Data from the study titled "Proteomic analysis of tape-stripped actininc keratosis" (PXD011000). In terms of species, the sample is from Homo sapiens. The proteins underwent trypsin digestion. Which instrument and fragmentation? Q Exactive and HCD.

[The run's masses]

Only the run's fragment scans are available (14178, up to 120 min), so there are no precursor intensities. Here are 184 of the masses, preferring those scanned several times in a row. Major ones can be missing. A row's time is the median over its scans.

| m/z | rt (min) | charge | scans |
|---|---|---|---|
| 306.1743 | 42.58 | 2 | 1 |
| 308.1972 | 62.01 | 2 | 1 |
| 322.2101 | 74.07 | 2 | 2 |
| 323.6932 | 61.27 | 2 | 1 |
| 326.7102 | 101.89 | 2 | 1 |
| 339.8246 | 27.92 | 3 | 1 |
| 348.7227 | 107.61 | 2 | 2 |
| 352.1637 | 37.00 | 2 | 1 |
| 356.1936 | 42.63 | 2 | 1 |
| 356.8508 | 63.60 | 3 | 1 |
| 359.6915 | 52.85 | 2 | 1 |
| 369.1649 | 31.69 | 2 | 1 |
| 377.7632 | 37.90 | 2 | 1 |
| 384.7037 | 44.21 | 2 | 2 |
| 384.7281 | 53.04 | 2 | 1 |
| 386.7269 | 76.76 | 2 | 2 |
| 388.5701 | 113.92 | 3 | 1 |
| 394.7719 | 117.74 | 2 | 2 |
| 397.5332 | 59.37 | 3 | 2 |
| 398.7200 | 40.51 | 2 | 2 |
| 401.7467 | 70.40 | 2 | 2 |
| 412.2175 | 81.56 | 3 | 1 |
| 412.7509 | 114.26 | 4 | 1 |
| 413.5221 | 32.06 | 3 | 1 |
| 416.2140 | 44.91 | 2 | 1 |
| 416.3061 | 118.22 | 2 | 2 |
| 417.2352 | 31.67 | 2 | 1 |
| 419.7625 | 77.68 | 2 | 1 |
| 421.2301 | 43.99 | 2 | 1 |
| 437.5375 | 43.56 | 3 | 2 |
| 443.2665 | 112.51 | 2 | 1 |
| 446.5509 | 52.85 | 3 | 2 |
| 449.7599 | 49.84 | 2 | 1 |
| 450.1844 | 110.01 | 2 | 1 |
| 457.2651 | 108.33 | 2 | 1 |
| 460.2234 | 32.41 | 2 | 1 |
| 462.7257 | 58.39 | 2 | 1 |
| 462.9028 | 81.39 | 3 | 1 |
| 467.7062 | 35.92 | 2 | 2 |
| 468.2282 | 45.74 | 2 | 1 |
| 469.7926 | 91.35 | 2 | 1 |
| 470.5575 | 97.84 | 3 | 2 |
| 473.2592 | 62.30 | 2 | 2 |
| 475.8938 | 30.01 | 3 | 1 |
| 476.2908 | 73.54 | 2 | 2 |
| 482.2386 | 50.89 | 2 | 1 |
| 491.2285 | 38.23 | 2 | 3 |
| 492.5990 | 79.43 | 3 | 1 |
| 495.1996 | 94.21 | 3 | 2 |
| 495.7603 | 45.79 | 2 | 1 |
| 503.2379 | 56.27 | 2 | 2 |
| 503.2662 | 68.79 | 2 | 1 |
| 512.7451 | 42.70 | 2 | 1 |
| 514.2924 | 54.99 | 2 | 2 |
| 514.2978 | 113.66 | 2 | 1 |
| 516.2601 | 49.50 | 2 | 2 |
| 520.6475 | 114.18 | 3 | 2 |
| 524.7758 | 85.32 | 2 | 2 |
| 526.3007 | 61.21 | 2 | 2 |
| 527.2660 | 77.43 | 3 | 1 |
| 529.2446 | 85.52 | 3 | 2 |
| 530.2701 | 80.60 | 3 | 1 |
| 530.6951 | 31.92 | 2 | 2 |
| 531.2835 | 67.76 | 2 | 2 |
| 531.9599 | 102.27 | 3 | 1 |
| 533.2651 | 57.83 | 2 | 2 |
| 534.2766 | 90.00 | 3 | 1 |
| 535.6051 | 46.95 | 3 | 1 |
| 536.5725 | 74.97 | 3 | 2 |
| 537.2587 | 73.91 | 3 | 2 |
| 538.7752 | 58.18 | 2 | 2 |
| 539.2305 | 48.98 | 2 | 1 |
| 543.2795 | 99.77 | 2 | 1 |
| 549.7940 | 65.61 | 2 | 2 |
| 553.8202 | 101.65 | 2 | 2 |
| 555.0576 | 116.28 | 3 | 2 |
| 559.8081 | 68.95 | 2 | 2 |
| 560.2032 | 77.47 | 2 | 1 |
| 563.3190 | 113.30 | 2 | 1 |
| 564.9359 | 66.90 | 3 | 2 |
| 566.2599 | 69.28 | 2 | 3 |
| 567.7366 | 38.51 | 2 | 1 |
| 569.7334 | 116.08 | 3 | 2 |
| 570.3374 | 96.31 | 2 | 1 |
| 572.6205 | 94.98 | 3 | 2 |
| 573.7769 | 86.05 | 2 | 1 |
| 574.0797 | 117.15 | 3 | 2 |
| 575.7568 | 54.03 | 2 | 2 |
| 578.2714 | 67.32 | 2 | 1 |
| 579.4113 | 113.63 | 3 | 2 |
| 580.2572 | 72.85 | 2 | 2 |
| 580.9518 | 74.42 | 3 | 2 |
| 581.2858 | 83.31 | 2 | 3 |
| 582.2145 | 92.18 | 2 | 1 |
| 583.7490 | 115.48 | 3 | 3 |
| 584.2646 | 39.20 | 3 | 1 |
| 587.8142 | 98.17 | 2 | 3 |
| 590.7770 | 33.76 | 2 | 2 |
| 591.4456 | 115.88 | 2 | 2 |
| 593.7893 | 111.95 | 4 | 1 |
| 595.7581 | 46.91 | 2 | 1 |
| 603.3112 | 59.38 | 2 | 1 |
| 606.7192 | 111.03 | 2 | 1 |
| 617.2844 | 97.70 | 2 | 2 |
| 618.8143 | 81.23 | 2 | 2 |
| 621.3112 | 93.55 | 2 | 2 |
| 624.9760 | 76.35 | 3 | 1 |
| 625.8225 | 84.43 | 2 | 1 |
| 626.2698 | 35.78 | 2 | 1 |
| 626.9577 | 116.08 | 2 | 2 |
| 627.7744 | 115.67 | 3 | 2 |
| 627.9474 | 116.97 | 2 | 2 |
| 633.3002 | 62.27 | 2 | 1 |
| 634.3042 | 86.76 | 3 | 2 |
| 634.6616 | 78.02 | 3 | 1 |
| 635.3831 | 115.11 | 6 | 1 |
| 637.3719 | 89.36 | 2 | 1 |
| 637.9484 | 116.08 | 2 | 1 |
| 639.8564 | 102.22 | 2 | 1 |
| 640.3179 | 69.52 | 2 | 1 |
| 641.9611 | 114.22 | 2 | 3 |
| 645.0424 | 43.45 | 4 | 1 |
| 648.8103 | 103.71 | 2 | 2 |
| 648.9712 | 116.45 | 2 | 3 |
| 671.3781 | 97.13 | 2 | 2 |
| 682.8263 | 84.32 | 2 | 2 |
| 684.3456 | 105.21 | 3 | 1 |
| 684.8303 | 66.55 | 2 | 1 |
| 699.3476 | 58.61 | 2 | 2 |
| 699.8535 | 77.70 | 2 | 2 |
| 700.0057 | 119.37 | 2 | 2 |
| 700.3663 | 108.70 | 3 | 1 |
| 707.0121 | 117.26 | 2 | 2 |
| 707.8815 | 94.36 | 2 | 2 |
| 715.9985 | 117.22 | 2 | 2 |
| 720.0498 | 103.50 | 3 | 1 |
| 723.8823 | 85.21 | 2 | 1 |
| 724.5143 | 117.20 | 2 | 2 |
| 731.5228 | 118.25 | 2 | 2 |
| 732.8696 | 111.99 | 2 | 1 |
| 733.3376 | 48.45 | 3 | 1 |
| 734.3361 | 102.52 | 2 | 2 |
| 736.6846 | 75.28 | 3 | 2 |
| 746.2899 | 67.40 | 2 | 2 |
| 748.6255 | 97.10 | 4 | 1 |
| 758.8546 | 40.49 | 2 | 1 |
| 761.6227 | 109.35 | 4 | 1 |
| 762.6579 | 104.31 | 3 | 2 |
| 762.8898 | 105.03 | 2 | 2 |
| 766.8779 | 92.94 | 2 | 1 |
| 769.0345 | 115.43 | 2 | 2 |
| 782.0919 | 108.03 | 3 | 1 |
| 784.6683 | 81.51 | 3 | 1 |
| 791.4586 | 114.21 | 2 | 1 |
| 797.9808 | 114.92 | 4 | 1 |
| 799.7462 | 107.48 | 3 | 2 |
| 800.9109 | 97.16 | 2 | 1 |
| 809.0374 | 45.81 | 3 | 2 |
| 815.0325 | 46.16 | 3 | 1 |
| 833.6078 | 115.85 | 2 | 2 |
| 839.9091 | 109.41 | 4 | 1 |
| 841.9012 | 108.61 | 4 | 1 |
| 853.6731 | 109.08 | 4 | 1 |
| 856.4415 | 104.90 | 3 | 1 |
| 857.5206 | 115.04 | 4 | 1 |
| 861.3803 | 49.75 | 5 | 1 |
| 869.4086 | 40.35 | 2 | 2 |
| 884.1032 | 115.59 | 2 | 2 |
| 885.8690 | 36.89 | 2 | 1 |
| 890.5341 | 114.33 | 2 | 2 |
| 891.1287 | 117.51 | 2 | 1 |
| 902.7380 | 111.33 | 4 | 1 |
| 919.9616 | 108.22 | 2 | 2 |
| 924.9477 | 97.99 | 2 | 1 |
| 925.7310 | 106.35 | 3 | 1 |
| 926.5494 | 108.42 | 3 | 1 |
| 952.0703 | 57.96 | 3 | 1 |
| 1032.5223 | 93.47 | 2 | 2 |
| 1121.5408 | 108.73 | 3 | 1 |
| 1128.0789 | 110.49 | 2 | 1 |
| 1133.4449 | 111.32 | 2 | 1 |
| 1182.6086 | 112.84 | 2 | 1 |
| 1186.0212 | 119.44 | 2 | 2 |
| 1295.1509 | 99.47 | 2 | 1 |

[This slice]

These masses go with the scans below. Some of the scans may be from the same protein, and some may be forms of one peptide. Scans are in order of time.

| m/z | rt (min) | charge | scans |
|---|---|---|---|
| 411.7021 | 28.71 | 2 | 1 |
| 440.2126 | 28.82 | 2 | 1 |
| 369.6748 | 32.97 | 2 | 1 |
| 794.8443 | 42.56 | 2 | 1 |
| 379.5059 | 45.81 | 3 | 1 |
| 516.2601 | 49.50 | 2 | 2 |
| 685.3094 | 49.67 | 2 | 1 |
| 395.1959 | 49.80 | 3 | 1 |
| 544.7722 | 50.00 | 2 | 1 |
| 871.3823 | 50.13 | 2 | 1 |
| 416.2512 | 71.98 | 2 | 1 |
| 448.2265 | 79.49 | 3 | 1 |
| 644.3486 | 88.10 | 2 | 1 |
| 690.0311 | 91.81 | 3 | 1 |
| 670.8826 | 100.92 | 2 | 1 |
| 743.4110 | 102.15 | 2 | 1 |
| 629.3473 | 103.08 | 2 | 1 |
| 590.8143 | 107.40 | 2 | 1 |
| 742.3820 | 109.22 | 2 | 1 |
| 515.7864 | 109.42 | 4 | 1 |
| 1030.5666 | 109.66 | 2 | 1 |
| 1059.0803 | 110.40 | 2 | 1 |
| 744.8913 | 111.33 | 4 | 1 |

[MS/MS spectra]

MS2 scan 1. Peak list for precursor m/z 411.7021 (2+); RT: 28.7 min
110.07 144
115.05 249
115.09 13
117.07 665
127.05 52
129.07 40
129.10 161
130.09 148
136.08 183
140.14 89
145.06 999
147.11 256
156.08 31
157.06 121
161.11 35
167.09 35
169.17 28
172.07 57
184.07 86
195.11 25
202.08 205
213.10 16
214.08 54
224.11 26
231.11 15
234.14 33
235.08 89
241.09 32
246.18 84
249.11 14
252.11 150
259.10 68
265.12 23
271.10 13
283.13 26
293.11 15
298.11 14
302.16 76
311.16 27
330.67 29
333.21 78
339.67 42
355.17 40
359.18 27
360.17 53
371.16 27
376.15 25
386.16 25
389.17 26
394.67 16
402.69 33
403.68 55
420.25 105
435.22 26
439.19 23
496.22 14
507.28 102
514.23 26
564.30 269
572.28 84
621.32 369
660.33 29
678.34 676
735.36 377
Candidate: SGGGGSSSVK
Confidence in the match: 99%
Annotated peaks: 147.11 is y1 | 246.18 is y2 | 333.21 is y3 | 420.25 is y4 | 507.28 is y5 | 564.30 is y6 | 621.32 is y7 | 311.16 is y7^2+ | 678.34 is y8 | 339.67 is y8^2+ | 735.36 is y9 | 145.06 is b2 | 202.08 is b3 | 259.10 is b4 | 129.10 is y1-H2O | 130.09 is y1-NH3 | 302.16 is y7-H2O^2+ | 660.33 is y8-H2O | 330.67 is y8-H2O^2+ | 359.18 is y9-H2O^2+ | 127.05 is b2-H2O | 184.07 is b3-H2O | 241.09 is b4-H2O | 298.11 is b5-H2O | 117.07 is a2 | 231.11 is a4 | 402.69 is p-H2O^2+ | 115.05 is internal-GG | 172.07 is internal-GGG

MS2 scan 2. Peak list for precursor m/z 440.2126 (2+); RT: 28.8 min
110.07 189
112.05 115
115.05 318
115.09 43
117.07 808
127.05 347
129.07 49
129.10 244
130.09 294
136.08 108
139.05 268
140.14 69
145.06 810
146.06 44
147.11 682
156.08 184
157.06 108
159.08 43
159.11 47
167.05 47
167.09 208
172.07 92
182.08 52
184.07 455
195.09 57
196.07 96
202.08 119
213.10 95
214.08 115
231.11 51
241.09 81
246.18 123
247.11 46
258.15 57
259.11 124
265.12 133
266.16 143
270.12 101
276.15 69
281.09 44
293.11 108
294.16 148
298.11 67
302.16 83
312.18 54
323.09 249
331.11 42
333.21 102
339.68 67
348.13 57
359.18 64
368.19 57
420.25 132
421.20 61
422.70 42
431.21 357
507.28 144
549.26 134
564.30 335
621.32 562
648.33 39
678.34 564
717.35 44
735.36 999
Against scan 1, the neutral mass is about 57.02 Da heavier. The peaks in common include that scan's y3, y4, y5, y6, y7, y8, y8^2+ and y9. Shifted by that mass: that scan's b2 to 202.08 (b3 here), b3 to 259.11 (b4 here).
Candidate: GSGGGGSSSVK
Confidence in the match: 99%
Annotated peaks: 147.11 is y1 | 246.18 is y2 | 333.21 is y3 | 420.25 is y4 | 507.28 is y5 | 564.30 is y6 | 621.32 is y7 | 678.34 is y8 | 339.68 is y8^2+ | 735.36 is y9 | 368.19 is y9^2+ | 145.06 is b2 | 202.08 is b3 | 259.11 is b4 | 129.10 is y1-H2O | 130.09 is y1-NH3 | 302.16 is y7-H2O^2+ | 717.35 is y9-H2O | 359.18 is y9-H2O^2+ | 127.05 is b2-H2O | 184.07 is b3-H2O | 241.09 is b4-H2O | 298.11 is b5-H2O | 117.07 is a2 | 231.11 is a4 | 431.21 is p-H2O^2+ | 115.05 is internal-GG | 172.07 is internal-GGG | 146.06 is b2 iso1

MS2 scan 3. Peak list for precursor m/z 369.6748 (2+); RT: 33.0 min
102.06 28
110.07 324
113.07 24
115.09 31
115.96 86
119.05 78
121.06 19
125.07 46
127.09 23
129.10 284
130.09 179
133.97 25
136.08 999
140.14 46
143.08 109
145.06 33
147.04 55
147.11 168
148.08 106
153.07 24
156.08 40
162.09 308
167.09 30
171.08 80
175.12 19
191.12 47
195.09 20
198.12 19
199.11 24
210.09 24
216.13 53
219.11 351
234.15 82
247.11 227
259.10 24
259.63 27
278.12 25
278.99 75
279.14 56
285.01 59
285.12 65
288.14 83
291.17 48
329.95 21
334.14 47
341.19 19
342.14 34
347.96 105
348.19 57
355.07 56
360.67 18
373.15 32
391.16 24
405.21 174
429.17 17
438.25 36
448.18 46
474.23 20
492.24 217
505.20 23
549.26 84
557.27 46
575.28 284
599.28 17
Candidate: [+26.0157]-YGSGGGSK
Confidence in the match: 40%
Annotated peaks: 147.11 is y1 | 234.15 is y2 | 291.17 is y3 | 348.19 is y4 | 405.21 is y5 | 492.24 is y6 | 549.26 is y7 | 247.11 is b2 | 334.14 is b3 | 391.16 is b4 | 448.18 is b5 | 505.20 is b6 | 129.10 is y1-H2O | 130.09 is y1-NH3 | 216.13 is y2-H2O | 474.23 is y6-H2O | 373.15 is b4-H2O | 162.09 is a1 | 219.11 is a2 | 360.67 is p-H2O^2+ | 145.06 is internal-GS | 259.10 is internal-GSGG | 136.08 is imm(Y)

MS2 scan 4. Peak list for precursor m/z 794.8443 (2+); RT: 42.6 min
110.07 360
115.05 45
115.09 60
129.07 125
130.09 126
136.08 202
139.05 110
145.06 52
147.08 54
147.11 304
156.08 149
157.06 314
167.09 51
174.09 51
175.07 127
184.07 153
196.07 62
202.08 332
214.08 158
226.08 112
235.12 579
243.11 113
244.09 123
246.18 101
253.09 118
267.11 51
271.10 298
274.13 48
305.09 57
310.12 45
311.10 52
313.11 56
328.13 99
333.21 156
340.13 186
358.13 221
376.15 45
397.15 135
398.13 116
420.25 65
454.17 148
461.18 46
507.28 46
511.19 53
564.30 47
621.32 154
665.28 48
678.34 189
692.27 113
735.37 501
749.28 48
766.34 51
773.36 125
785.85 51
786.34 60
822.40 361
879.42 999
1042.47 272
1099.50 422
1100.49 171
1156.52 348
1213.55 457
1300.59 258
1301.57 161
Against scan 2, this peptide measures about 709.26 Da heavier. Shared peaks include that scan's y2, y3, y4, y5, y6, y7, y8 and y9.
Candidate: GGSSSGGGYGSGGGGSSSVK
Confidence in the match: 99%
Annotated peaks: 147.11 is y1 | 246.18 is y2 | 333.21 is y3 | 420.25 is y4 | 507.28 is y5 | 564.30 is y6 | 621.32 is y7 | 678.34 is y8 | 735.37 is y9 | 822.40 is y10 | 879.42 is y11 | 1042.47 is y12 | 1099.50 is y13 | 1156.52 is y14 | 1213.55 is y15 | 1300.59 is y16 | 766.34 is y19^2+ | 115.05 is b2 | 202.08 is b3 | 376.15 is b5 | 130.09 is y1-NH3 | 184.07 is b3-H2O | 271.10 is b4-H2O | 358.13 is b5-H2O | 692.27 is b9-H2O | 749.28 is b10-H2O | 174.09 is a3 | 785.85 is p-H2O^2+ | 786.34 is p-NH3^2+ | 145.06 is internal-GS | 147.08 is internal-SS-CO | 157.06 is internal-SS-H2O | 175.07 is internal-SS | 136.08 is imm(Y)

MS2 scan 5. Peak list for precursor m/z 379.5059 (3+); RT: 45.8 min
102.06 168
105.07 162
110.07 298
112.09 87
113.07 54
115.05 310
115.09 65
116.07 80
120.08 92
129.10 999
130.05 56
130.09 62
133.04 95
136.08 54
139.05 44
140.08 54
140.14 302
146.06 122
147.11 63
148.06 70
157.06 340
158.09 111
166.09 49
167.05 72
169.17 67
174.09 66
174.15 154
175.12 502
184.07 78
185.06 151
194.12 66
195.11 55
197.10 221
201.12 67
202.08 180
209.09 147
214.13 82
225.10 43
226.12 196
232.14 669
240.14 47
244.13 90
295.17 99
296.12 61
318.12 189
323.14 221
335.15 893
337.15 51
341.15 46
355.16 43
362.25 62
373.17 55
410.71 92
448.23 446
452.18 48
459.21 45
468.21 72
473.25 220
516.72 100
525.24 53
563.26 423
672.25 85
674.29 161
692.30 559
Candidate: SNDKEDLC[+57.0215]R
Confidence in the match: 99%
Annotated peaks: 175.12 is y1 | 335.15 is y2 | 448.23 is y3 | 563.26 is y4 | 692.30 is y5 | 410.71 is y6^2+ | 468.21 is y7^2+ | 525.24 is y8^2+ | 202.08 is b2 | 158.09 is y1-NH3 | 318.12 is y2-NH3 | 674.29 is y5-H2O | 459.21 is y7-H2O^2+ | 516.72 is y8-NH3^2+ | 184.07 is b2-H2O | 185.06 is b2-NH3 | 672.25 is b6-NH3 | 174.09 is a2 | 355.16 is internal-DKE-H2O | 373.17 is internal-DKE | 102.06 is imm(E) | 112.09 is imm(R-NH3) | 133.04 is imm(C(cam))

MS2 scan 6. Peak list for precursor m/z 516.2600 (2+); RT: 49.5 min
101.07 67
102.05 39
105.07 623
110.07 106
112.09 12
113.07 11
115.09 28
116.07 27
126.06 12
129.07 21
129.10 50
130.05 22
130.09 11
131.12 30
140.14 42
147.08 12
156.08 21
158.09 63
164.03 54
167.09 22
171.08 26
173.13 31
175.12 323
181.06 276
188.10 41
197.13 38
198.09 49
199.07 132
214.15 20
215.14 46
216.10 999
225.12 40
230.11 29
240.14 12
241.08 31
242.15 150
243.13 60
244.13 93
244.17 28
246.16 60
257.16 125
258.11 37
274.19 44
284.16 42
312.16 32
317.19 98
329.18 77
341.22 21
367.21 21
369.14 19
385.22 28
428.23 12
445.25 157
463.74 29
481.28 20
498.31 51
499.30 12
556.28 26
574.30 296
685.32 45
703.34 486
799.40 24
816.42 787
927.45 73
Candidate: SQLEEQAAR
Confidence in the match: 99%
Annotated peaks: 175.12 is y1 | 246.16 is y2 | 317.19 is y3 | 445.25 is y4 | 574.30 is y5 | 703.34 is y6 | 816.42 is y7 | 216.10 is b2 | 329.18 is b3 | 158.09 is y1-NH3 | 428.23 is y4-NH3 | 556.28 is y5-H2O | 685.32 is y6-H2O | 799.40 is y7-NH3 | 927.45 is y8-NH3 | 463.74 is y8-H2O^2+ | 198.09 is b2-H2O | 199.07 is b2-NH3 | 312.16 is b3-NH3 | 188.10 is a2 | 214.15 is internal-QL-CO | 215.14 is internal-LE-CO | 225.12 is internal-LE-H2O | 230.11 is internal-EQ-CO | 242.15 is internal-QL | 243.13 is internal-LE | 258.11 is internal-EQ | 101.07 is imm(Q) | 102.05 is imm(E) | 112.09 is imm(R-NH3)

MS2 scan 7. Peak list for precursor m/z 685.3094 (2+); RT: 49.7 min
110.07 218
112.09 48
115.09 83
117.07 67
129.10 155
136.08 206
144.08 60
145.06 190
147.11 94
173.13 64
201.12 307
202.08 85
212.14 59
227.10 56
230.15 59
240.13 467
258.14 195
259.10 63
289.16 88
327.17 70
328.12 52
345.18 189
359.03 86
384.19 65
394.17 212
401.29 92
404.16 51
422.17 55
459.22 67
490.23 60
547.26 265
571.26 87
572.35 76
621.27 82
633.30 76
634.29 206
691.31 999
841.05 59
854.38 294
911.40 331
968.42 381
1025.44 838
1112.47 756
Candidate: GSISGGGYGSGGGSGGR
Confidence in the match: 99%
Annotated peaks: 289.16 is y3 | 490.23 is y6 | 547.26 is y7 | 634.29 is y8 | 691.31 is y9 | 854.38 is y10 | 911.40 is y11 | 968.42 is y12 | 1025.44 is y13 | 1112.47 is y14 | 145.06 is b2 | 258.14 is b3 | 345.18 is b4 | 459.22 is b6 | 240.13 is b3-H2O | 327.17 is b4-H2O | 384.19 is b5-H2O | 117.07 is a2 | 230.15 is a3 | 173.13 is internal-SI-CO | 201.12 is internal-SI | 202.08 is internal-SGG | 259.10 is internal-SGGG | 112.09 is imm(R-NH3) | 136.08 is imm(Y)

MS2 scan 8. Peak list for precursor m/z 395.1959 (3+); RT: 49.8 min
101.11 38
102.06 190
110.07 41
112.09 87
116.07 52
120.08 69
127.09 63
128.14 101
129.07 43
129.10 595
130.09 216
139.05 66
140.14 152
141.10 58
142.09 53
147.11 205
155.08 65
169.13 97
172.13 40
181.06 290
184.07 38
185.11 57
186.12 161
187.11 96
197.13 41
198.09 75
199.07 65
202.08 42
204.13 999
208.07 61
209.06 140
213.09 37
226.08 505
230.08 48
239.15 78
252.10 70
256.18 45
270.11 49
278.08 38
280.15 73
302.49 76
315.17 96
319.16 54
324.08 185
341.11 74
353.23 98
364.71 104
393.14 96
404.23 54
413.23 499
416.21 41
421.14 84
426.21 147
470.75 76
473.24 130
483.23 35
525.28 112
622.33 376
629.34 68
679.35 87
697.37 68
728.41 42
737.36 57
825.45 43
Candidate: ENDPVRGPDGK
Confidence in the match: 99%
Annotated peaks: 147.11 is y1 | 204.13 is y2 | 319.16 is y3 | 416.21 is y4 | 473.24 is y5 | 629.34 is y6 | 315.17 is y6^2+ | 728.41 is y7 | 364.71 is y7^2+ | 825.45 is y8 | 413.23 is y8^2+ | 470.75 is y9^2+ | 129.10 is y1-H2O | 130.09 is y1-NH3 | 186.12 is y2-H2O | 187.11 is y2-NH3 | 404.23 is y8-H2O^2+ | 226.08 is b2-H2O | 341.11 is b3-H2O | 102.06 is a1 | 127.09 is internal-GP-CO | 155.08 is internal-GP | 169.13 is internal-PV-CO | 197.13 is internal-PV | 202.08 is internal-ND-CO | 213.09 is internal-DP | 230.08 is internal-ND | 256.18 is internal-VR | 270.11 is internal-GPD | 353.23 is internal-PVR | 426.21 is internal-RGPD | 622.33 is internal-PVRGPD | 101.11 is imm(K) | 112.09 is imm(R-NH3)

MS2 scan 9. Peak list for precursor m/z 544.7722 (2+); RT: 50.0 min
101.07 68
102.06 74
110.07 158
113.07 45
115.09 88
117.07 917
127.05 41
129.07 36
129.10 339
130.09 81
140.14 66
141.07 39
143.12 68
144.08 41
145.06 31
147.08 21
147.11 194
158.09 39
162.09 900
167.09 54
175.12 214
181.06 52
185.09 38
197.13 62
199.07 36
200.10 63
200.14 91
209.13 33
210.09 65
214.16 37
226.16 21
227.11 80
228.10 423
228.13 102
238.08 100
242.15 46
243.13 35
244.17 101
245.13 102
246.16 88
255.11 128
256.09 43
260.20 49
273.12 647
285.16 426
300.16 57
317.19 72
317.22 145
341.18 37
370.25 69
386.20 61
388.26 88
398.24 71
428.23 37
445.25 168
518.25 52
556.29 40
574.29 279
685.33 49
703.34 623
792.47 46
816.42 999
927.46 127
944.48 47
Against scan 6, this peptide measures about 57.02 Da heavier. The peaks in common include that scan's y1, y2, y3, y4, y5, y6 and y7. Moved by the same mass: scan 6's b2 to 273.12, b3 to 386.20.
Candidate: [+57.0215]-SQLEEQAAR
Confidence in the match: 85%
Annotated peaks: 175.12 is y1 | 246.16 is y2 | 317.19 is y3 | 445.25 is y4 | 574.29 is y5 | 703.34 is y6 | 816.42 is y7 | 944.48 is y8 | 145.06 is b1 | 273.12 is b2 | 386.20 is b3 | 158.09 is y1-NH3 | 428.23 is y4-NH3 | 556.29 is y5-H2O | 685.33 is y6-H2O | 927.46 is y8-NH3 | 255.11 is b2-H2O | 256.09 is b2-NH3 | 117.07 is a1 | 245.13 is a2 | 200.10 is internal-QA | 214.16 is internal-QL-CO | 242.15 is internal-QL | 243.13 is internal-LE | 101.07 is imm(Q) | 102.06 is imm(E)

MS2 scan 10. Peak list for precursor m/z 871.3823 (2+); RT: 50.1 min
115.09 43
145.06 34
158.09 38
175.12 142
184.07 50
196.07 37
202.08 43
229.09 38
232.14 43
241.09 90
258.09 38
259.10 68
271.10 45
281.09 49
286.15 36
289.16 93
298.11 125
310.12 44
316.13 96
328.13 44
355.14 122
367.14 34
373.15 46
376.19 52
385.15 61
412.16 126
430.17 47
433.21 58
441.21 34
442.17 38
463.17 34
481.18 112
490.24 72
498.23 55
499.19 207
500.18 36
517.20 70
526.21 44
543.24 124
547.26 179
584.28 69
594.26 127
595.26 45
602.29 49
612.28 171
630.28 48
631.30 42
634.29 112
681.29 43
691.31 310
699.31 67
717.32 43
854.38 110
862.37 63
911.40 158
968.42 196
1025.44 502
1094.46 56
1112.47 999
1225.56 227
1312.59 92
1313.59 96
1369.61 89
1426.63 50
Relative to scan 7, this peptide measures about 372.15 Da heavier. Recurring here: that scan's y7, y8, y9, y10, y11, y12, y13 and y14. Moved by the same mass: scan 7's b2 to 517.20 (b8 here), b3 to 630.28 (b9 here), b4 to 717.32 (b10 here).
Candidate: GGSGGGGSISGGGYGSGGGSGGR
Confidence in the match: 99%
Annotated peaks: 175.12 is y1 | 232.14 is y2 | 289.16 is y3 | 376.19 is y4 | 433.21 is y5 | 490.24 is y6 | 547.26 is y7 | 634.29 is y8 | 691.31 is y9 | 854.38 is y10 | 911.40 is y11 | 968.42 is y12 | 1025.44 is y13 | 1112.47 is y14 | 1225.56 is y15 | 1312.59 is y16 | 1369.61 is y17 | 1426.63 is y18 | 202.08 is b3 | 259.10 is b4 | 316.13 is b5 | 373.15 is b6 | 430.17 is b7 | 517.20 is b8 | 630.28 is b9 | 717.32 is b10 | 158.09 is y1-NH3 | 1094.46 is y14-H2O | 184.07 is b3-H2O | 241.09 is b4-H2O | 298.11 is b5-H2O | 355.14 is b6-H2O | 412.16 is b7-H2O | 499.19 is b8-H2O | 612.28 is b9-H2O | 699.31 is b10-H2O | 602.29 is a9 | 862.37 is p-H2O^2+ | 145.06 is internal-GS | 229.09 is internal-GGGG | 1313.59 is y16 iso1

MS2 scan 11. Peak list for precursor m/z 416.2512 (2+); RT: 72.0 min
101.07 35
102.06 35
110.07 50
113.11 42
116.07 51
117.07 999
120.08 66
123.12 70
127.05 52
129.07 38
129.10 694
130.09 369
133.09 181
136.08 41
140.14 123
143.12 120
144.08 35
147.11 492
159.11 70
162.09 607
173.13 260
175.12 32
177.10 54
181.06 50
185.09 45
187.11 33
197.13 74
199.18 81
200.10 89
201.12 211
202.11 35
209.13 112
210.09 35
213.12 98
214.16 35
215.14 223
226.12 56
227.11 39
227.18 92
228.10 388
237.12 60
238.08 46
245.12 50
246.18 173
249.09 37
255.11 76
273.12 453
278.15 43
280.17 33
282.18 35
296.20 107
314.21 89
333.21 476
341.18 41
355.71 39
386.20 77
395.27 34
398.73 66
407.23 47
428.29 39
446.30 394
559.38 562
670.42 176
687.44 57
Candidate: [+57.0215]-SQILSVK
Confidence in the match: 90%
Annotated peaks: 147.11 is y1 | 246.18 is y2 | 333.21 is y3 | 446.30 is y4 | 559.38 is y5 | 687.44 is y6 | 273.12 is b2 | 386.20 is b3 | 129.10 is y1-H2O | 130.09 is y1-NH3 | 428.29 is y4-H2O | 215.14 is y4-NH3^2+ | 670.42 is y6-NH3 | 255.11 is b2-H2O | 117.07 is a1 | 245.12 is a2 | 159.11 is internal-SV-CO | 173.13 is internal-LS-CO | 187.11 is internal-SV | 199.18 is internal-IL-CO | 201.12 is internal-LS | 227.18 is internal-IL | 296.20 is internal-ILS-H2O | 314.21 is internal-ILS | 101.07 is imm(Q)

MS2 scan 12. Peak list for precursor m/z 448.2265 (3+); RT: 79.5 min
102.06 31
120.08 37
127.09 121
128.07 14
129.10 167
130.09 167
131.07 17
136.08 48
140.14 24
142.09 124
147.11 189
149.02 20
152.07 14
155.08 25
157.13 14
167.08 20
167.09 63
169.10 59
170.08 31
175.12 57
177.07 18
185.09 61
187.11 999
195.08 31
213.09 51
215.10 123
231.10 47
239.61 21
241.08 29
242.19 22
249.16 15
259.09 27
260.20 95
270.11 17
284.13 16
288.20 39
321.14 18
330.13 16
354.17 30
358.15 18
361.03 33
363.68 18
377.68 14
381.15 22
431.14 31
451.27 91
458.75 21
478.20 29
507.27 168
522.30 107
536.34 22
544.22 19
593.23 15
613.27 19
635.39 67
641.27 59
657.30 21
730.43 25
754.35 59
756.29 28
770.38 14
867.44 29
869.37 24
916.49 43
Candidate: DVDPGEH[+57.0215]YILK
Confidence in the match: 70%
Annotated peaks: 147.11 is y1 | 260.20 is y2 | 536.34 is y4 | 730.43 is y5 | 916.49 is y7 | 458.75 is y7^2+ | 507.27 is y8^2+ | 215.10 is b2 | 330.13 is b3 | 129.10 is y1-H2O | 130.09 is y1-NH3 | 242.19 is y2-H2O | 187.11 is a2 | 127.09 is internal-PG-CO | 155.08 is internal-PG | 185.09 is internal-DP-CO | 213.09 is internal-DP | 270.11 is internal-DPG | 284.13 is internal-PGE | 358.15 is internal-H[+57.0215]Y | 381.15 is internal-GEH[+57.0215] | 478.20 is internal-PGEH[+57.0215] | 544.22 is internal-GEH[+57.0215]Y | 641.27 is internal-PGEH[+57.0215]Y | 754.35 is internal-PGEH[+57.0215]YI | 102.06 is imm(E) | 136.08 is imm(Y)

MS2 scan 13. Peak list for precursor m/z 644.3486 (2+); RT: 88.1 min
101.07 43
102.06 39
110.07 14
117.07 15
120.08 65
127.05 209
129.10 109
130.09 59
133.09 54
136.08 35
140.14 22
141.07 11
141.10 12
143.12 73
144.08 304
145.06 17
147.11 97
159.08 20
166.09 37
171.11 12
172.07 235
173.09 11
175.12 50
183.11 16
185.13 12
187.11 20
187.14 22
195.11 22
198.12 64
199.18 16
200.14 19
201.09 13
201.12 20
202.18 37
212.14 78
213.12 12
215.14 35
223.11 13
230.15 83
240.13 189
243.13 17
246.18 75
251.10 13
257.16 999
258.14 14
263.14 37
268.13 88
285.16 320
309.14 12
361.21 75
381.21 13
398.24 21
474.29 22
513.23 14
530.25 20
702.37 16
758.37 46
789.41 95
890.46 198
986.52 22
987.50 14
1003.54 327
Candidate: [+57.0215]-NILTSNNIDVK
Confidence in the match: 85%
Annotated peaks: 147.11 is y1 | 246.18 is y2 | 361.21 is y3 | 474.29 is y4 | 702.37 is y6 | 789.41 is y7 | 890.46 is y8 | 1003.54 is y9 | 172.07 is b1 | 285.16 is b2 | 398.24 is b3 | 129.10 is y1-H2O | 130.09 is y1-NH3 | 986.52 is y9-NH3 | 268.13 is b2-NH3 | 381.21 is b3-NH3 | 144.08 is a1 | 257.16 is a2 | 187.14 is internal-LT-CO | 215.14 is internal-LT

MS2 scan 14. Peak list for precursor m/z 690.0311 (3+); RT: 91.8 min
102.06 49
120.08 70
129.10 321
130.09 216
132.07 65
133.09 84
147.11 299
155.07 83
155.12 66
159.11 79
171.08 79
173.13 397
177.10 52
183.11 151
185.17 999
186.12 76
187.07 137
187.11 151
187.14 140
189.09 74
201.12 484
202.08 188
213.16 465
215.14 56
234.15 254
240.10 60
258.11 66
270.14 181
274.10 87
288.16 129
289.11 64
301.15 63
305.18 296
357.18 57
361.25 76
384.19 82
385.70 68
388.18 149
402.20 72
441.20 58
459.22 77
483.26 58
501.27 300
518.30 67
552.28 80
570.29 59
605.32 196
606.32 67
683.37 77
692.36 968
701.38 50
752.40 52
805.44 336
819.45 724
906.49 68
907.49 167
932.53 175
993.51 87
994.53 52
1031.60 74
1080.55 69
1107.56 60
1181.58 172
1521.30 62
Candidate: LSSNVTVSVTSSTISSNVASK
Confidence in the match: 99%
Annotated peaks: 147.11 is y1 | 234.15 is y2 | 305.18 is y3 | 518.30 is y5 | 605.32 is y6 | 692.36 is y7 | 805.44 is y8 | 906.49 is y9 | 993.51 is y10 | 1080.55 is y11 | 1181.58 is y12 | 201.12 is b2 | 288.16 is b3 | 402.20 is b4 | 501.27 is b5 | 701.38 is b7 | 129.10 is y1-H2O | 130.09 is y1-NH3 | 183.11 is b2-H2O | 270.14 is b3-H2O | 384.19 is b4-H2O | 483.26 is b5-H2O | 683.37 is b7-H2O | 173.13 is a2 | 159.11 is internal-VS-CO | 171.08 is internal-TS-H2O | 187.11 is internal-VS | 187.14 is internal-TI-CO | 189.09 is internal-TS | 202.08 is internal-SN | 215.14 is internal-TI | 289.11 is internal-SSN | 301.15 is internal-SNV | 388.18 is internal-SSNV

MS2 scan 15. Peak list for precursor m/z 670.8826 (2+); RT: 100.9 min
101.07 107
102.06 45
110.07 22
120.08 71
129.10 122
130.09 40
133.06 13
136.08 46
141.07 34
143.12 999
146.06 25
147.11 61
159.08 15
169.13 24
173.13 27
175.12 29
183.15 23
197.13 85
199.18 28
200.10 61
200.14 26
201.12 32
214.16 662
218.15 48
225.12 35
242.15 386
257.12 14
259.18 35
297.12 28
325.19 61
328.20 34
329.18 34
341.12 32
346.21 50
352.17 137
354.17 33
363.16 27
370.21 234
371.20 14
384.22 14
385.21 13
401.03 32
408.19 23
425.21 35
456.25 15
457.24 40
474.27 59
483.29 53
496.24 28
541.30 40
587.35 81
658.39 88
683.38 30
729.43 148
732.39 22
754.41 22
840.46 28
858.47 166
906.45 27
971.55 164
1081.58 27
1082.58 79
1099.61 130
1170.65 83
Candidate: [+57.0215]-LAQLEAALQQAK
Confidence in the match: 85%
Annotated peaks: 147.11 is y1 | 218.15 is y2 | 346.21 is y3 | 474.27 is y4 | 587.35 is y5 | 658.39 is y6 | 729.43 is y7 | 858.47 is y8 | 971.55 is y9 | 1099.61 is y10 | 1170.65 is y11 | 242.15 is b2 | 370.21 is b3 | 483.29 is b4 | 683.38 is b6 | 754.41 is b7 | 129.10 is y1-H2O | 130.09 is y1-NH3 | 200.14 is y2-H2O | 201.12 is y2-NH3 | 328.20 is y3-H2O | 329.18 is y3-NH3 | 457.24 is y4-NH3 | 840.46 is y8-H2O | 1082.58 is y10-NH3 | 541.30 is y10-H2O^2+ | 143.12 is a1 | 214.16 is a2 | 200.10 is internal-AQ | 257.12 is internal-QQ | 384.22 is internal-AALQ | 385.21 is internal-LEAA | 101.07 is imm(Q) | 102.06 is imm(E)

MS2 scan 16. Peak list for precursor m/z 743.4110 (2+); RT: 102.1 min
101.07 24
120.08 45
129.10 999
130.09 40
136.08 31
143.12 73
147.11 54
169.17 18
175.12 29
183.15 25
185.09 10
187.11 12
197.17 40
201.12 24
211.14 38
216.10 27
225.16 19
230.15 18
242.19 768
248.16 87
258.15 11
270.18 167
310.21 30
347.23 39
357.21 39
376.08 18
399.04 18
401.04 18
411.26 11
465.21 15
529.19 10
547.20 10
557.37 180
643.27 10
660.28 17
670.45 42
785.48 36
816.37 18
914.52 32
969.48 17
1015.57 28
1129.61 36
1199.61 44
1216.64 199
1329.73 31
Candidate: [+57.0215]-VLSNTEDLPLVTK
Confidence in the match: 85%
Annotated peaks: 147.11 is y1 | 248.16 is y2 | 347.23 is y3 | 557.37 is y5 | 670.45 is y6 | 785.48 is y7 | 914.52 is y8 | 1015.57 is y9 | 1129.61 is y10 | 1216.64 is y11 | 1329.73 is y12 | 270.18 is b2 | 357.21 is b3 | 816.37 is b7 | 130.09 is y1-NH3 | 230.15 is y2-H2O | 1199.61 is y11-NH3 | 129.10 is a1 | 242.19 is a2 | 183.15 is internal-LP-CO | 201.12 is internal-LS | 211.14 is internal-LP | 216.10 is internal-NT | 310.21 is internal-PLV | 411.26 is internal-PLVT

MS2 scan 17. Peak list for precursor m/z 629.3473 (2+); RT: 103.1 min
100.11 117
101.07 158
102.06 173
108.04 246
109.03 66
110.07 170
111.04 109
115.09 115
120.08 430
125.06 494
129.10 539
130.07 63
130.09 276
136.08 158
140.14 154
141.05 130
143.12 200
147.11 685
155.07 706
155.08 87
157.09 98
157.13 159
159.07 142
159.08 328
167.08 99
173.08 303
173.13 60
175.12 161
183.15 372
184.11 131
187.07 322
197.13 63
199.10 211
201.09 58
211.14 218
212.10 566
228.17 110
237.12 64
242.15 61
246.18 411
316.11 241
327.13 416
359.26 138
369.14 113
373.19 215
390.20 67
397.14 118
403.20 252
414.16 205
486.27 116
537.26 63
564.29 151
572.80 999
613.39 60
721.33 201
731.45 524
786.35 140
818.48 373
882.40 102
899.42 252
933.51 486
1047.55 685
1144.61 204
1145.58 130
Candidate: IPNDSPFQIVK
Confidence in the match: 99%
Annotated peaks: 147.11 is y1 | 246.18 is y2 | 359.26 is y3 | 731.45 is y6 | 818.48 is y7 | 933.51 is y8 | 1047.55 is y9 | 1144.61 is y10 | 572.80 is y10^2+ | 211.14 is b2 | 899.42 is b8 | 129.10 is y1-H2O | 130.09 is y1-NH3 | 228.17 is y2-H2O | 564.29 is y10-NH3^2+ | 882.40 is b8-NH3 | 183.15 is a2 | 184.11 is internal-PN-CO | 212.10 is internal-PN | 242.15 is internal-QI | 327.13 is internal-PND | 373.19 is internal-PFQ | 414.16 is internal-PNDS | 486.27 is internal-PFQI | 101.07 is imm(Q) | 120.08 is imm(F)

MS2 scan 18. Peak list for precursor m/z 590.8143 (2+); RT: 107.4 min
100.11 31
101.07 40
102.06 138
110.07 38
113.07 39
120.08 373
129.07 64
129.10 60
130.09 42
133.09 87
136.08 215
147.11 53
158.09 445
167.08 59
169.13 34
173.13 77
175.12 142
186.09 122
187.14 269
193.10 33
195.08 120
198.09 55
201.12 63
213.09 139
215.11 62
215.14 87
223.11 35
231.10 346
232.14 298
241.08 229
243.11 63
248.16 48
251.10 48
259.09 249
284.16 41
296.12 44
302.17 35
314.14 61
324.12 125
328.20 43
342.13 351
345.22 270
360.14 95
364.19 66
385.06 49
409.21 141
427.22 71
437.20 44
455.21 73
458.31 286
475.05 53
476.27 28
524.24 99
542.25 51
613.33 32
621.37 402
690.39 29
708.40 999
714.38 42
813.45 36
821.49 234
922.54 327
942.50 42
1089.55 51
Candidate: EETLSYLLGR
Confidence in the match: 99%
Annotated peaks: 175.12 is y1 | 232.14 is y2 | 345.22 is y3 | 458.31 is y4 | 621.37 is y5 | 708.40 is y6 | 821.49 is y7 | 922.54 is y8 | 259.09 is b2 | 360.14 is b3 | 158.09 is y1-NH3 | 215.11 is y2-NH3 | 328.20 is y3-NH3 | 690.39 is y6-H2O | 241.08 is b2-H2O | 342.13 is b3-H2O | 455.21 is b4-H2O | 542.25 is b5-H2O | 102.06 is a1 | 231.10 is a2 | 173.13 is internal-LS-CO | 187.14 is internal-TL-CO | 201.12 is internal-LS | 215.14 is internal-TL | 223.11 is internal-SY-CO | 251.10 is internal-SY | 284.16 is internal-TLS-H2O | 302.17 is internal-TLS | 364.19 is internal-LSY | 136.08 is imm(Y)

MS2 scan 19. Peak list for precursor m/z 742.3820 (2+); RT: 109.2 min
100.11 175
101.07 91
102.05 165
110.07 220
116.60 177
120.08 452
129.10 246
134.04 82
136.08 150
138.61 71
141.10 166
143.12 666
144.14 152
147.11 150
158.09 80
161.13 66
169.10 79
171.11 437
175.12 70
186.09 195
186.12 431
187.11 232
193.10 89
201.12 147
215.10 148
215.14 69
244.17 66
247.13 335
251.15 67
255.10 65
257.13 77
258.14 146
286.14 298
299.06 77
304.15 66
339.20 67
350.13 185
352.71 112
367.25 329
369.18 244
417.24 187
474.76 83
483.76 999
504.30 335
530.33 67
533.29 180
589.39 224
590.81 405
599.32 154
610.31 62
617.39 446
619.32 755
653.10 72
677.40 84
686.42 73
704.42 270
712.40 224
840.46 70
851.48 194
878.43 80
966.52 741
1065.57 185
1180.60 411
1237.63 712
Candidate: RPIHLSFDVDGLD
Confidence in the match: 99%
Annotated peaks: 134.04 is y1 | 247.13 is y2 | 304.15 is y3 | 367.25 is b3 | 504.30 is b4 | 617.39 is b5 | 704.42 is b6 | 352.71 is b6^2+ | 851.48 is b7 | 966.52 is b8 | 483.76 is b8^2+ | 1065.57 is b9 | 533.29 is b9^2+ | 1180.60 is b10 | 590.81 is b10^2+ | 1237.63 is b11 | 619.32 is b11^2+ | 286.14 is y3-H2O | 686.42 is b6-H2O | 417.24 is b7-H2O^2+ | 474.76 is b8-H2O^2+ | 610.31 is b11-H2O^2+ | 589.39 is a5 | 143.12 is internal-GL-CO | 171.11 is internal-GL | 187.11 is internal-DV-CO | 201.12 is internal-LS | 215.10 is internal-DV | 251.15 is internal-IH | 350.13 is internal-SFD | 110.07 is imm(H) | 120.08 is imm(F)

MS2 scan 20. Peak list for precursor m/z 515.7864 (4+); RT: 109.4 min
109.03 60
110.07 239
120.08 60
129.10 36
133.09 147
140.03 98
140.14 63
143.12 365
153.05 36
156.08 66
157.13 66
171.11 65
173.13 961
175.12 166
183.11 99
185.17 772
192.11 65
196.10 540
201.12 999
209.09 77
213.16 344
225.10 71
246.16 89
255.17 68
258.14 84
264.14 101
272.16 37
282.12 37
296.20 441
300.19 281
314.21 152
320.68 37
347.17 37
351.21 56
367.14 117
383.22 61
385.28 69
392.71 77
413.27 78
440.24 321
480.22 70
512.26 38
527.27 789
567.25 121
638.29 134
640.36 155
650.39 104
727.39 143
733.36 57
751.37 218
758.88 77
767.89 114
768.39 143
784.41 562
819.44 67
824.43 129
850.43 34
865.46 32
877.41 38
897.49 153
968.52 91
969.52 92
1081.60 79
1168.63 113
Candidate: ISLVLGGDHSLAIGSISGHAR
Confidence in the match: 99%
Annotated peaks: 175.12 is y1 | 246.16 is y2 | 383.22 is y3 | 192.11 is y3^2+ | 440.24 is y4 | 527.27 is y5 | 264.14 is y5^2+ | 640.36 is y6 | 320.68 is y6^2+ | 727.39 is y7 | 784.41 is y8 | 392.71 is y8^2+ | 897.49 is y9 | 968.52 is y10 | 1081.60 is y11 | 1168.63 is y12 | 767.89 is y16^2+ | 512.26 is y16^3+ | 824.43 is y17^2+ | 201.12 is b2 | 314.21 is b3 | 413.27 is b4 | 758.88 is y16-H2O^2+ | 865.46 is y18-NH3^2+ | 183.11 is b2-H2O | 296.20 is b3-H2O | 173.13 is a2 | 385.28 is a4 | 143.12 is internal-LG-CO | 171.11 is internal-LG | 185.17 is internal-LV-CO | 213.16 is internal-LV | 225.10 is internal-HS | 258.14 is internal-IGS | 272.16 is internal-SLA | 282.12 is internal-SGH | 300.19 is internal-SLV | 367.14 is internal-GGDH | 110.07 is imm(H) | 768.39 is y16^2+ iso1 | 969.52 is y10 iso1

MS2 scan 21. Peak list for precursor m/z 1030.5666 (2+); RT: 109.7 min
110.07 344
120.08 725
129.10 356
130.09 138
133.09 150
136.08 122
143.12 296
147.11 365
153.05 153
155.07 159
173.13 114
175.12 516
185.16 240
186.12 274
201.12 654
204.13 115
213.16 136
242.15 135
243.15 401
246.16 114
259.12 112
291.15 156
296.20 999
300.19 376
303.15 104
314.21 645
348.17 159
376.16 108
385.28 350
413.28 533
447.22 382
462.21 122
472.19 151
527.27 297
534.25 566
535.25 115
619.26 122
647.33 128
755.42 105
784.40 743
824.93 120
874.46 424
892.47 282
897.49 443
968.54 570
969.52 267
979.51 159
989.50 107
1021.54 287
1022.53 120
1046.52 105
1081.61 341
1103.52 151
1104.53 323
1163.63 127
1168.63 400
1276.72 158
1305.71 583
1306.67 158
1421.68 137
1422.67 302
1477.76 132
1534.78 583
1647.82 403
The same neutral mass as scan 20, in a different charge state and at about the same time. Recurring here: scan 20's y1, y2, y5, y8, y9, y10, y11 and y12.
Candidate: ISLVLGGDHSLAIGSISGHAR
Confidence in the match: 99%
Annotated peaks: 175.12 is y1 | 246.16 is y2 | 527.27 is y5 | 784.40 is y8 | 897.49 is y9 | 968.54 is y10 | 1081.61 is y11 | 1168.63 is y12 | 1305.71 is y13 | 1477.76 is y15 | 1534.78 is y16 | 201.12 is b2 | 314.21 is b3 | 413.28 is b4 | 755.42 is b8 | 892.47 is b9 | 979.51 is b10 | 1163.63 is b12 | 1276.72 is b13 | 296.20 is b3-H2O | 173.13 is a2 | 385.28 is a4 | 1021.54 is p-H2O^2+ | 185.16 is internal-LV-CO | 213.16 is internal-LV | 242.15 is internal-AIG | 300.19 is internal-SLV | 110.07 is imm(H)

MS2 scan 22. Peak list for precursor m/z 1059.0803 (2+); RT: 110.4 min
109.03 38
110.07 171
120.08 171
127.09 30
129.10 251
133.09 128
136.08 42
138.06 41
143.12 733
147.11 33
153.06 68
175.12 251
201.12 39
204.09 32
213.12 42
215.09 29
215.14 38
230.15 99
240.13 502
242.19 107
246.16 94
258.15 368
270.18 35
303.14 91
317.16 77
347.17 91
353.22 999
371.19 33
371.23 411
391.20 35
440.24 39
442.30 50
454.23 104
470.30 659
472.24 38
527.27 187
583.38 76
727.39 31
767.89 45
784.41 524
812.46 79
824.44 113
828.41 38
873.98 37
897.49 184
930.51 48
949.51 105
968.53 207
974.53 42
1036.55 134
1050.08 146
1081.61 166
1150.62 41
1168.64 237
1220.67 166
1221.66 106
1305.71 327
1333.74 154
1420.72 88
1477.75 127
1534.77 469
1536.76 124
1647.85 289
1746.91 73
Compared with scan 21, the neutral mass is about 57.03 Da heavier. The peaks in common include that scan's y8, y9, y10, y11, y12, y13, y15 and y16. Shifted by that mass: that scan's b2 to 258.15, b3 to 371.23, b4 to 470.30, b8 to 812.46, b9 to 949.51.
Candidate: [+57.0215]-ISLVLGGDHSLAIGSISGHAR
Confidence in the match: 70%
Annotated peaks: 175.12 is y1 | 246.16 is y2 | 440.24 is y4 | 527.27 is y5 | 727.39 is y7 | 784.41 is y8 | 897.49 is y9 | 968.53 is y10 | 1081.61 is y11 | 1168.64 is y12 | 1305.71 is y13 | 1420.72 is y14 | 1477.75 is y15 | 1534.77 is y16 | 767.89 is y16^2+ | 1647.85 is y17 | 824.44 is y17^2+ | 1746.91 is y18 | 873.98 is y18^2+ | 930.51 is y19^2+ | 258.15 is b2 | 371.23 is b3 | 470.30 is b4 | 583.38 is b5 | 812.46 is b8 | 949.51 is b9 | 1036.55 is b10 | 1220.67 is b12 | 1333.74 is b13 | 1150.62 is y12-H2O | 240.13 is b2-H2O | 353.22 is b3-H2O | 143.12 is a1 | 230.15 is a2 | 442.30 is a4 | 1050.08 is p-H2O^2+ | 201.12 is internal-SL | 270.18 is internal-VLG | 110.07 is imm(H)

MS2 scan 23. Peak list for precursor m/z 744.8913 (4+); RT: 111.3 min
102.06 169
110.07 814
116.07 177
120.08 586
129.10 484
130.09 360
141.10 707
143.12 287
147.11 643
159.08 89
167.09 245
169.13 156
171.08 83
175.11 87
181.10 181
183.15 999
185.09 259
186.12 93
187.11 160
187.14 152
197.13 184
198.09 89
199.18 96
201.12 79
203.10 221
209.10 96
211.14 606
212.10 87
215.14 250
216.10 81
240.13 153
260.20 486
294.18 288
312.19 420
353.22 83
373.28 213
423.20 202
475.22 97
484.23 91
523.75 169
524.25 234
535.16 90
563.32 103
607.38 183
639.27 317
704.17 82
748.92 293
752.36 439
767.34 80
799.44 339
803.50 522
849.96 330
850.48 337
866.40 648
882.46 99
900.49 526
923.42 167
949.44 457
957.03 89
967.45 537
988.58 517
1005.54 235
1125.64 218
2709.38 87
Candidate: VDAHTDINTPLTTTSGNLHGQPVSFLLK
Confidence in the match: 99%
Annotated peaks: 147.11 is y1 | 260.20 is y2 | 373.28 is y3 | 187.14 is y3^2+ | 607.38 is y5 | 803.50 is y7 | 988.58 is y9 | 1125.64 is y10 | 563.32 is y10^2+ | 748.92 is y14^2+ | 799.44 is y15^2+ | 849.96 is y16^2+ | 900.49 is y17^2+ | 957.03 is y18^2+ | 1005.54 is y19^2+ | 423.20 is b4 | 212.10 is b4^2+ | 524.25 is b5 | 639.27 is b6 | 752.36 is b7 | 866.40 is b8 | 967.45 is b9 | 484.23 is b9^2+ | 129.10 is y1-H2O | 130.09 is y1-NH3 | 949.44 is b9-H2O | 475.22 is b9-H2O^2+ | 523.75 is b10-H2O^2+ | 187.11 is a2 | 169.13 is internal-PV-CO | 175.11 is internal-TT-CO | 183.15 is internal-PL-CO | 185.09 is internal-TT-H2O | 197.13 is internal-PV | 198.09 is internal-NT-H2O | 203.10 is internal-TT | 209.10 is internal-AH | 211.14 is internal-PL | 215.14 is internal-LT | 216.10 is internal-NT | 294.18 is internal-TPL-H2O | 312.19 is internal-TPL | 110.07 is imm(H) | 120.08 is imm(F)

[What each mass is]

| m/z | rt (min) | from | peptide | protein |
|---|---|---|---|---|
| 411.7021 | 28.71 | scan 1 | SGGGGSSSVK | KRT2 (or a close relative) |
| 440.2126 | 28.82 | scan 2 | GSGGGGSSSVK | KRT2 (or a close relative) |
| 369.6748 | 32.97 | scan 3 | [+26.0157]-YGSGGGSK (only a guess) | KRT2 (or a close relative), if the peptide is right |
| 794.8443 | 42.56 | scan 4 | GGSSSGGGYGSGGGGSSSVK | KRT2 (or a close relative) |
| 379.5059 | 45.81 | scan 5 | SNDKEDLC[+57.0215]R | SPINK5 |
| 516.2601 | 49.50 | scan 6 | SQLEEQAAR | KRT80 (or a close relative) |
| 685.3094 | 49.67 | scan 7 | GSISGGGYGSGGGSGGR | KRT2 (or a close relative) |
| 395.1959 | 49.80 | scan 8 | ENDPVRGPDGK | SPINK5 |
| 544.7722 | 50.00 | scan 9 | [+57.0215]-SQLEEQAAR | KRT80 (or a close relative) |
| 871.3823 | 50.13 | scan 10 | GGSGGGGSISGGGYGSGGGSGGR | KRT2 (or a close relative) |
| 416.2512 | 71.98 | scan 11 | [+57.0215]-SQILSVK | KRT80 (or a close relative) |
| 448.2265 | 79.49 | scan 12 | DVDPGEH[+57.0215]YILK (uncertain) | ARG1, if the peptide is right |
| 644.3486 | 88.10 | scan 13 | [+57.0215]-NILTSNNIDVK | APOD |
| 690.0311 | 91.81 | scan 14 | LSSNVTVSVTSSTISSNVASK | KRT2 (or a close relative) |
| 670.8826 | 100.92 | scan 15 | [+57.0215]-LAQLEAALQQAK | KRT80 (or a close relative) |
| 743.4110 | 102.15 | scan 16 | [+57.0215]-VLSNTEDLPLVTK | SLURP2 (or a close relative) |
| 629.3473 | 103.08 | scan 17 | IPNDSPFQIVK | ARG1 |
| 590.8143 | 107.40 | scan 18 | EETLSYLLGR | ARG1 |
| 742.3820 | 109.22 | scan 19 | RPIHLSFDVDGLD | ARG1 |
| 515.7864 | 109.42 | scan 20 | ISLVLGGDHSLAIGSISGHAR | ARG1 |
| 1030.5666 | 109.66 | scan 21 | ISLVLGGDHSLAIGSISGHAR | ARG1 |
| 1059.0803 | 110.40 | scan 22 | [+57.0215]-ISLVLGGDHSLAIGSISGHAR (uncertain) | ARG1, if the peptide is right |
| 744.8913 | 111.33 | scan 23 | VDAHTDINTPLTTTSGNLHGQPVSFLLK | ARG1 |

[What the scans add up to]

- Scans 1, 2, 4, 7, 10 and 14: 6 peptides of Keratin, type II cytoskeletal 2 epidermal (KRT2, P35908). These scans cover residues 495-515, 550-572 and 604-623 of its 639 residues. Scan 3 may belong here too.
- Scans 5 and 8: 2 peptides of Serine protease inhibitor Kazal-type 5 (SPINK5, Q9NQ38). These scans cover residues 649-659 and 842-850 of its 1064 residues.
- Scans 6, 9, 11 and 15: 3 peptides of Keratin, type II cytoskeletal 80 (KRT80, Q6KB66). These scans cover residues 276-284, 311-317 and 345-356 of its 452 residues.
- Scans 17, 18, 19, 20, 21 and 23: 5 peptides of Arginase-1 (ARG1, P05089). These scans cover residues 58-68, 93-113, 123-150, 213-222 and 225-237 of its 322 residues. Scans 12 and 22 may belong here too.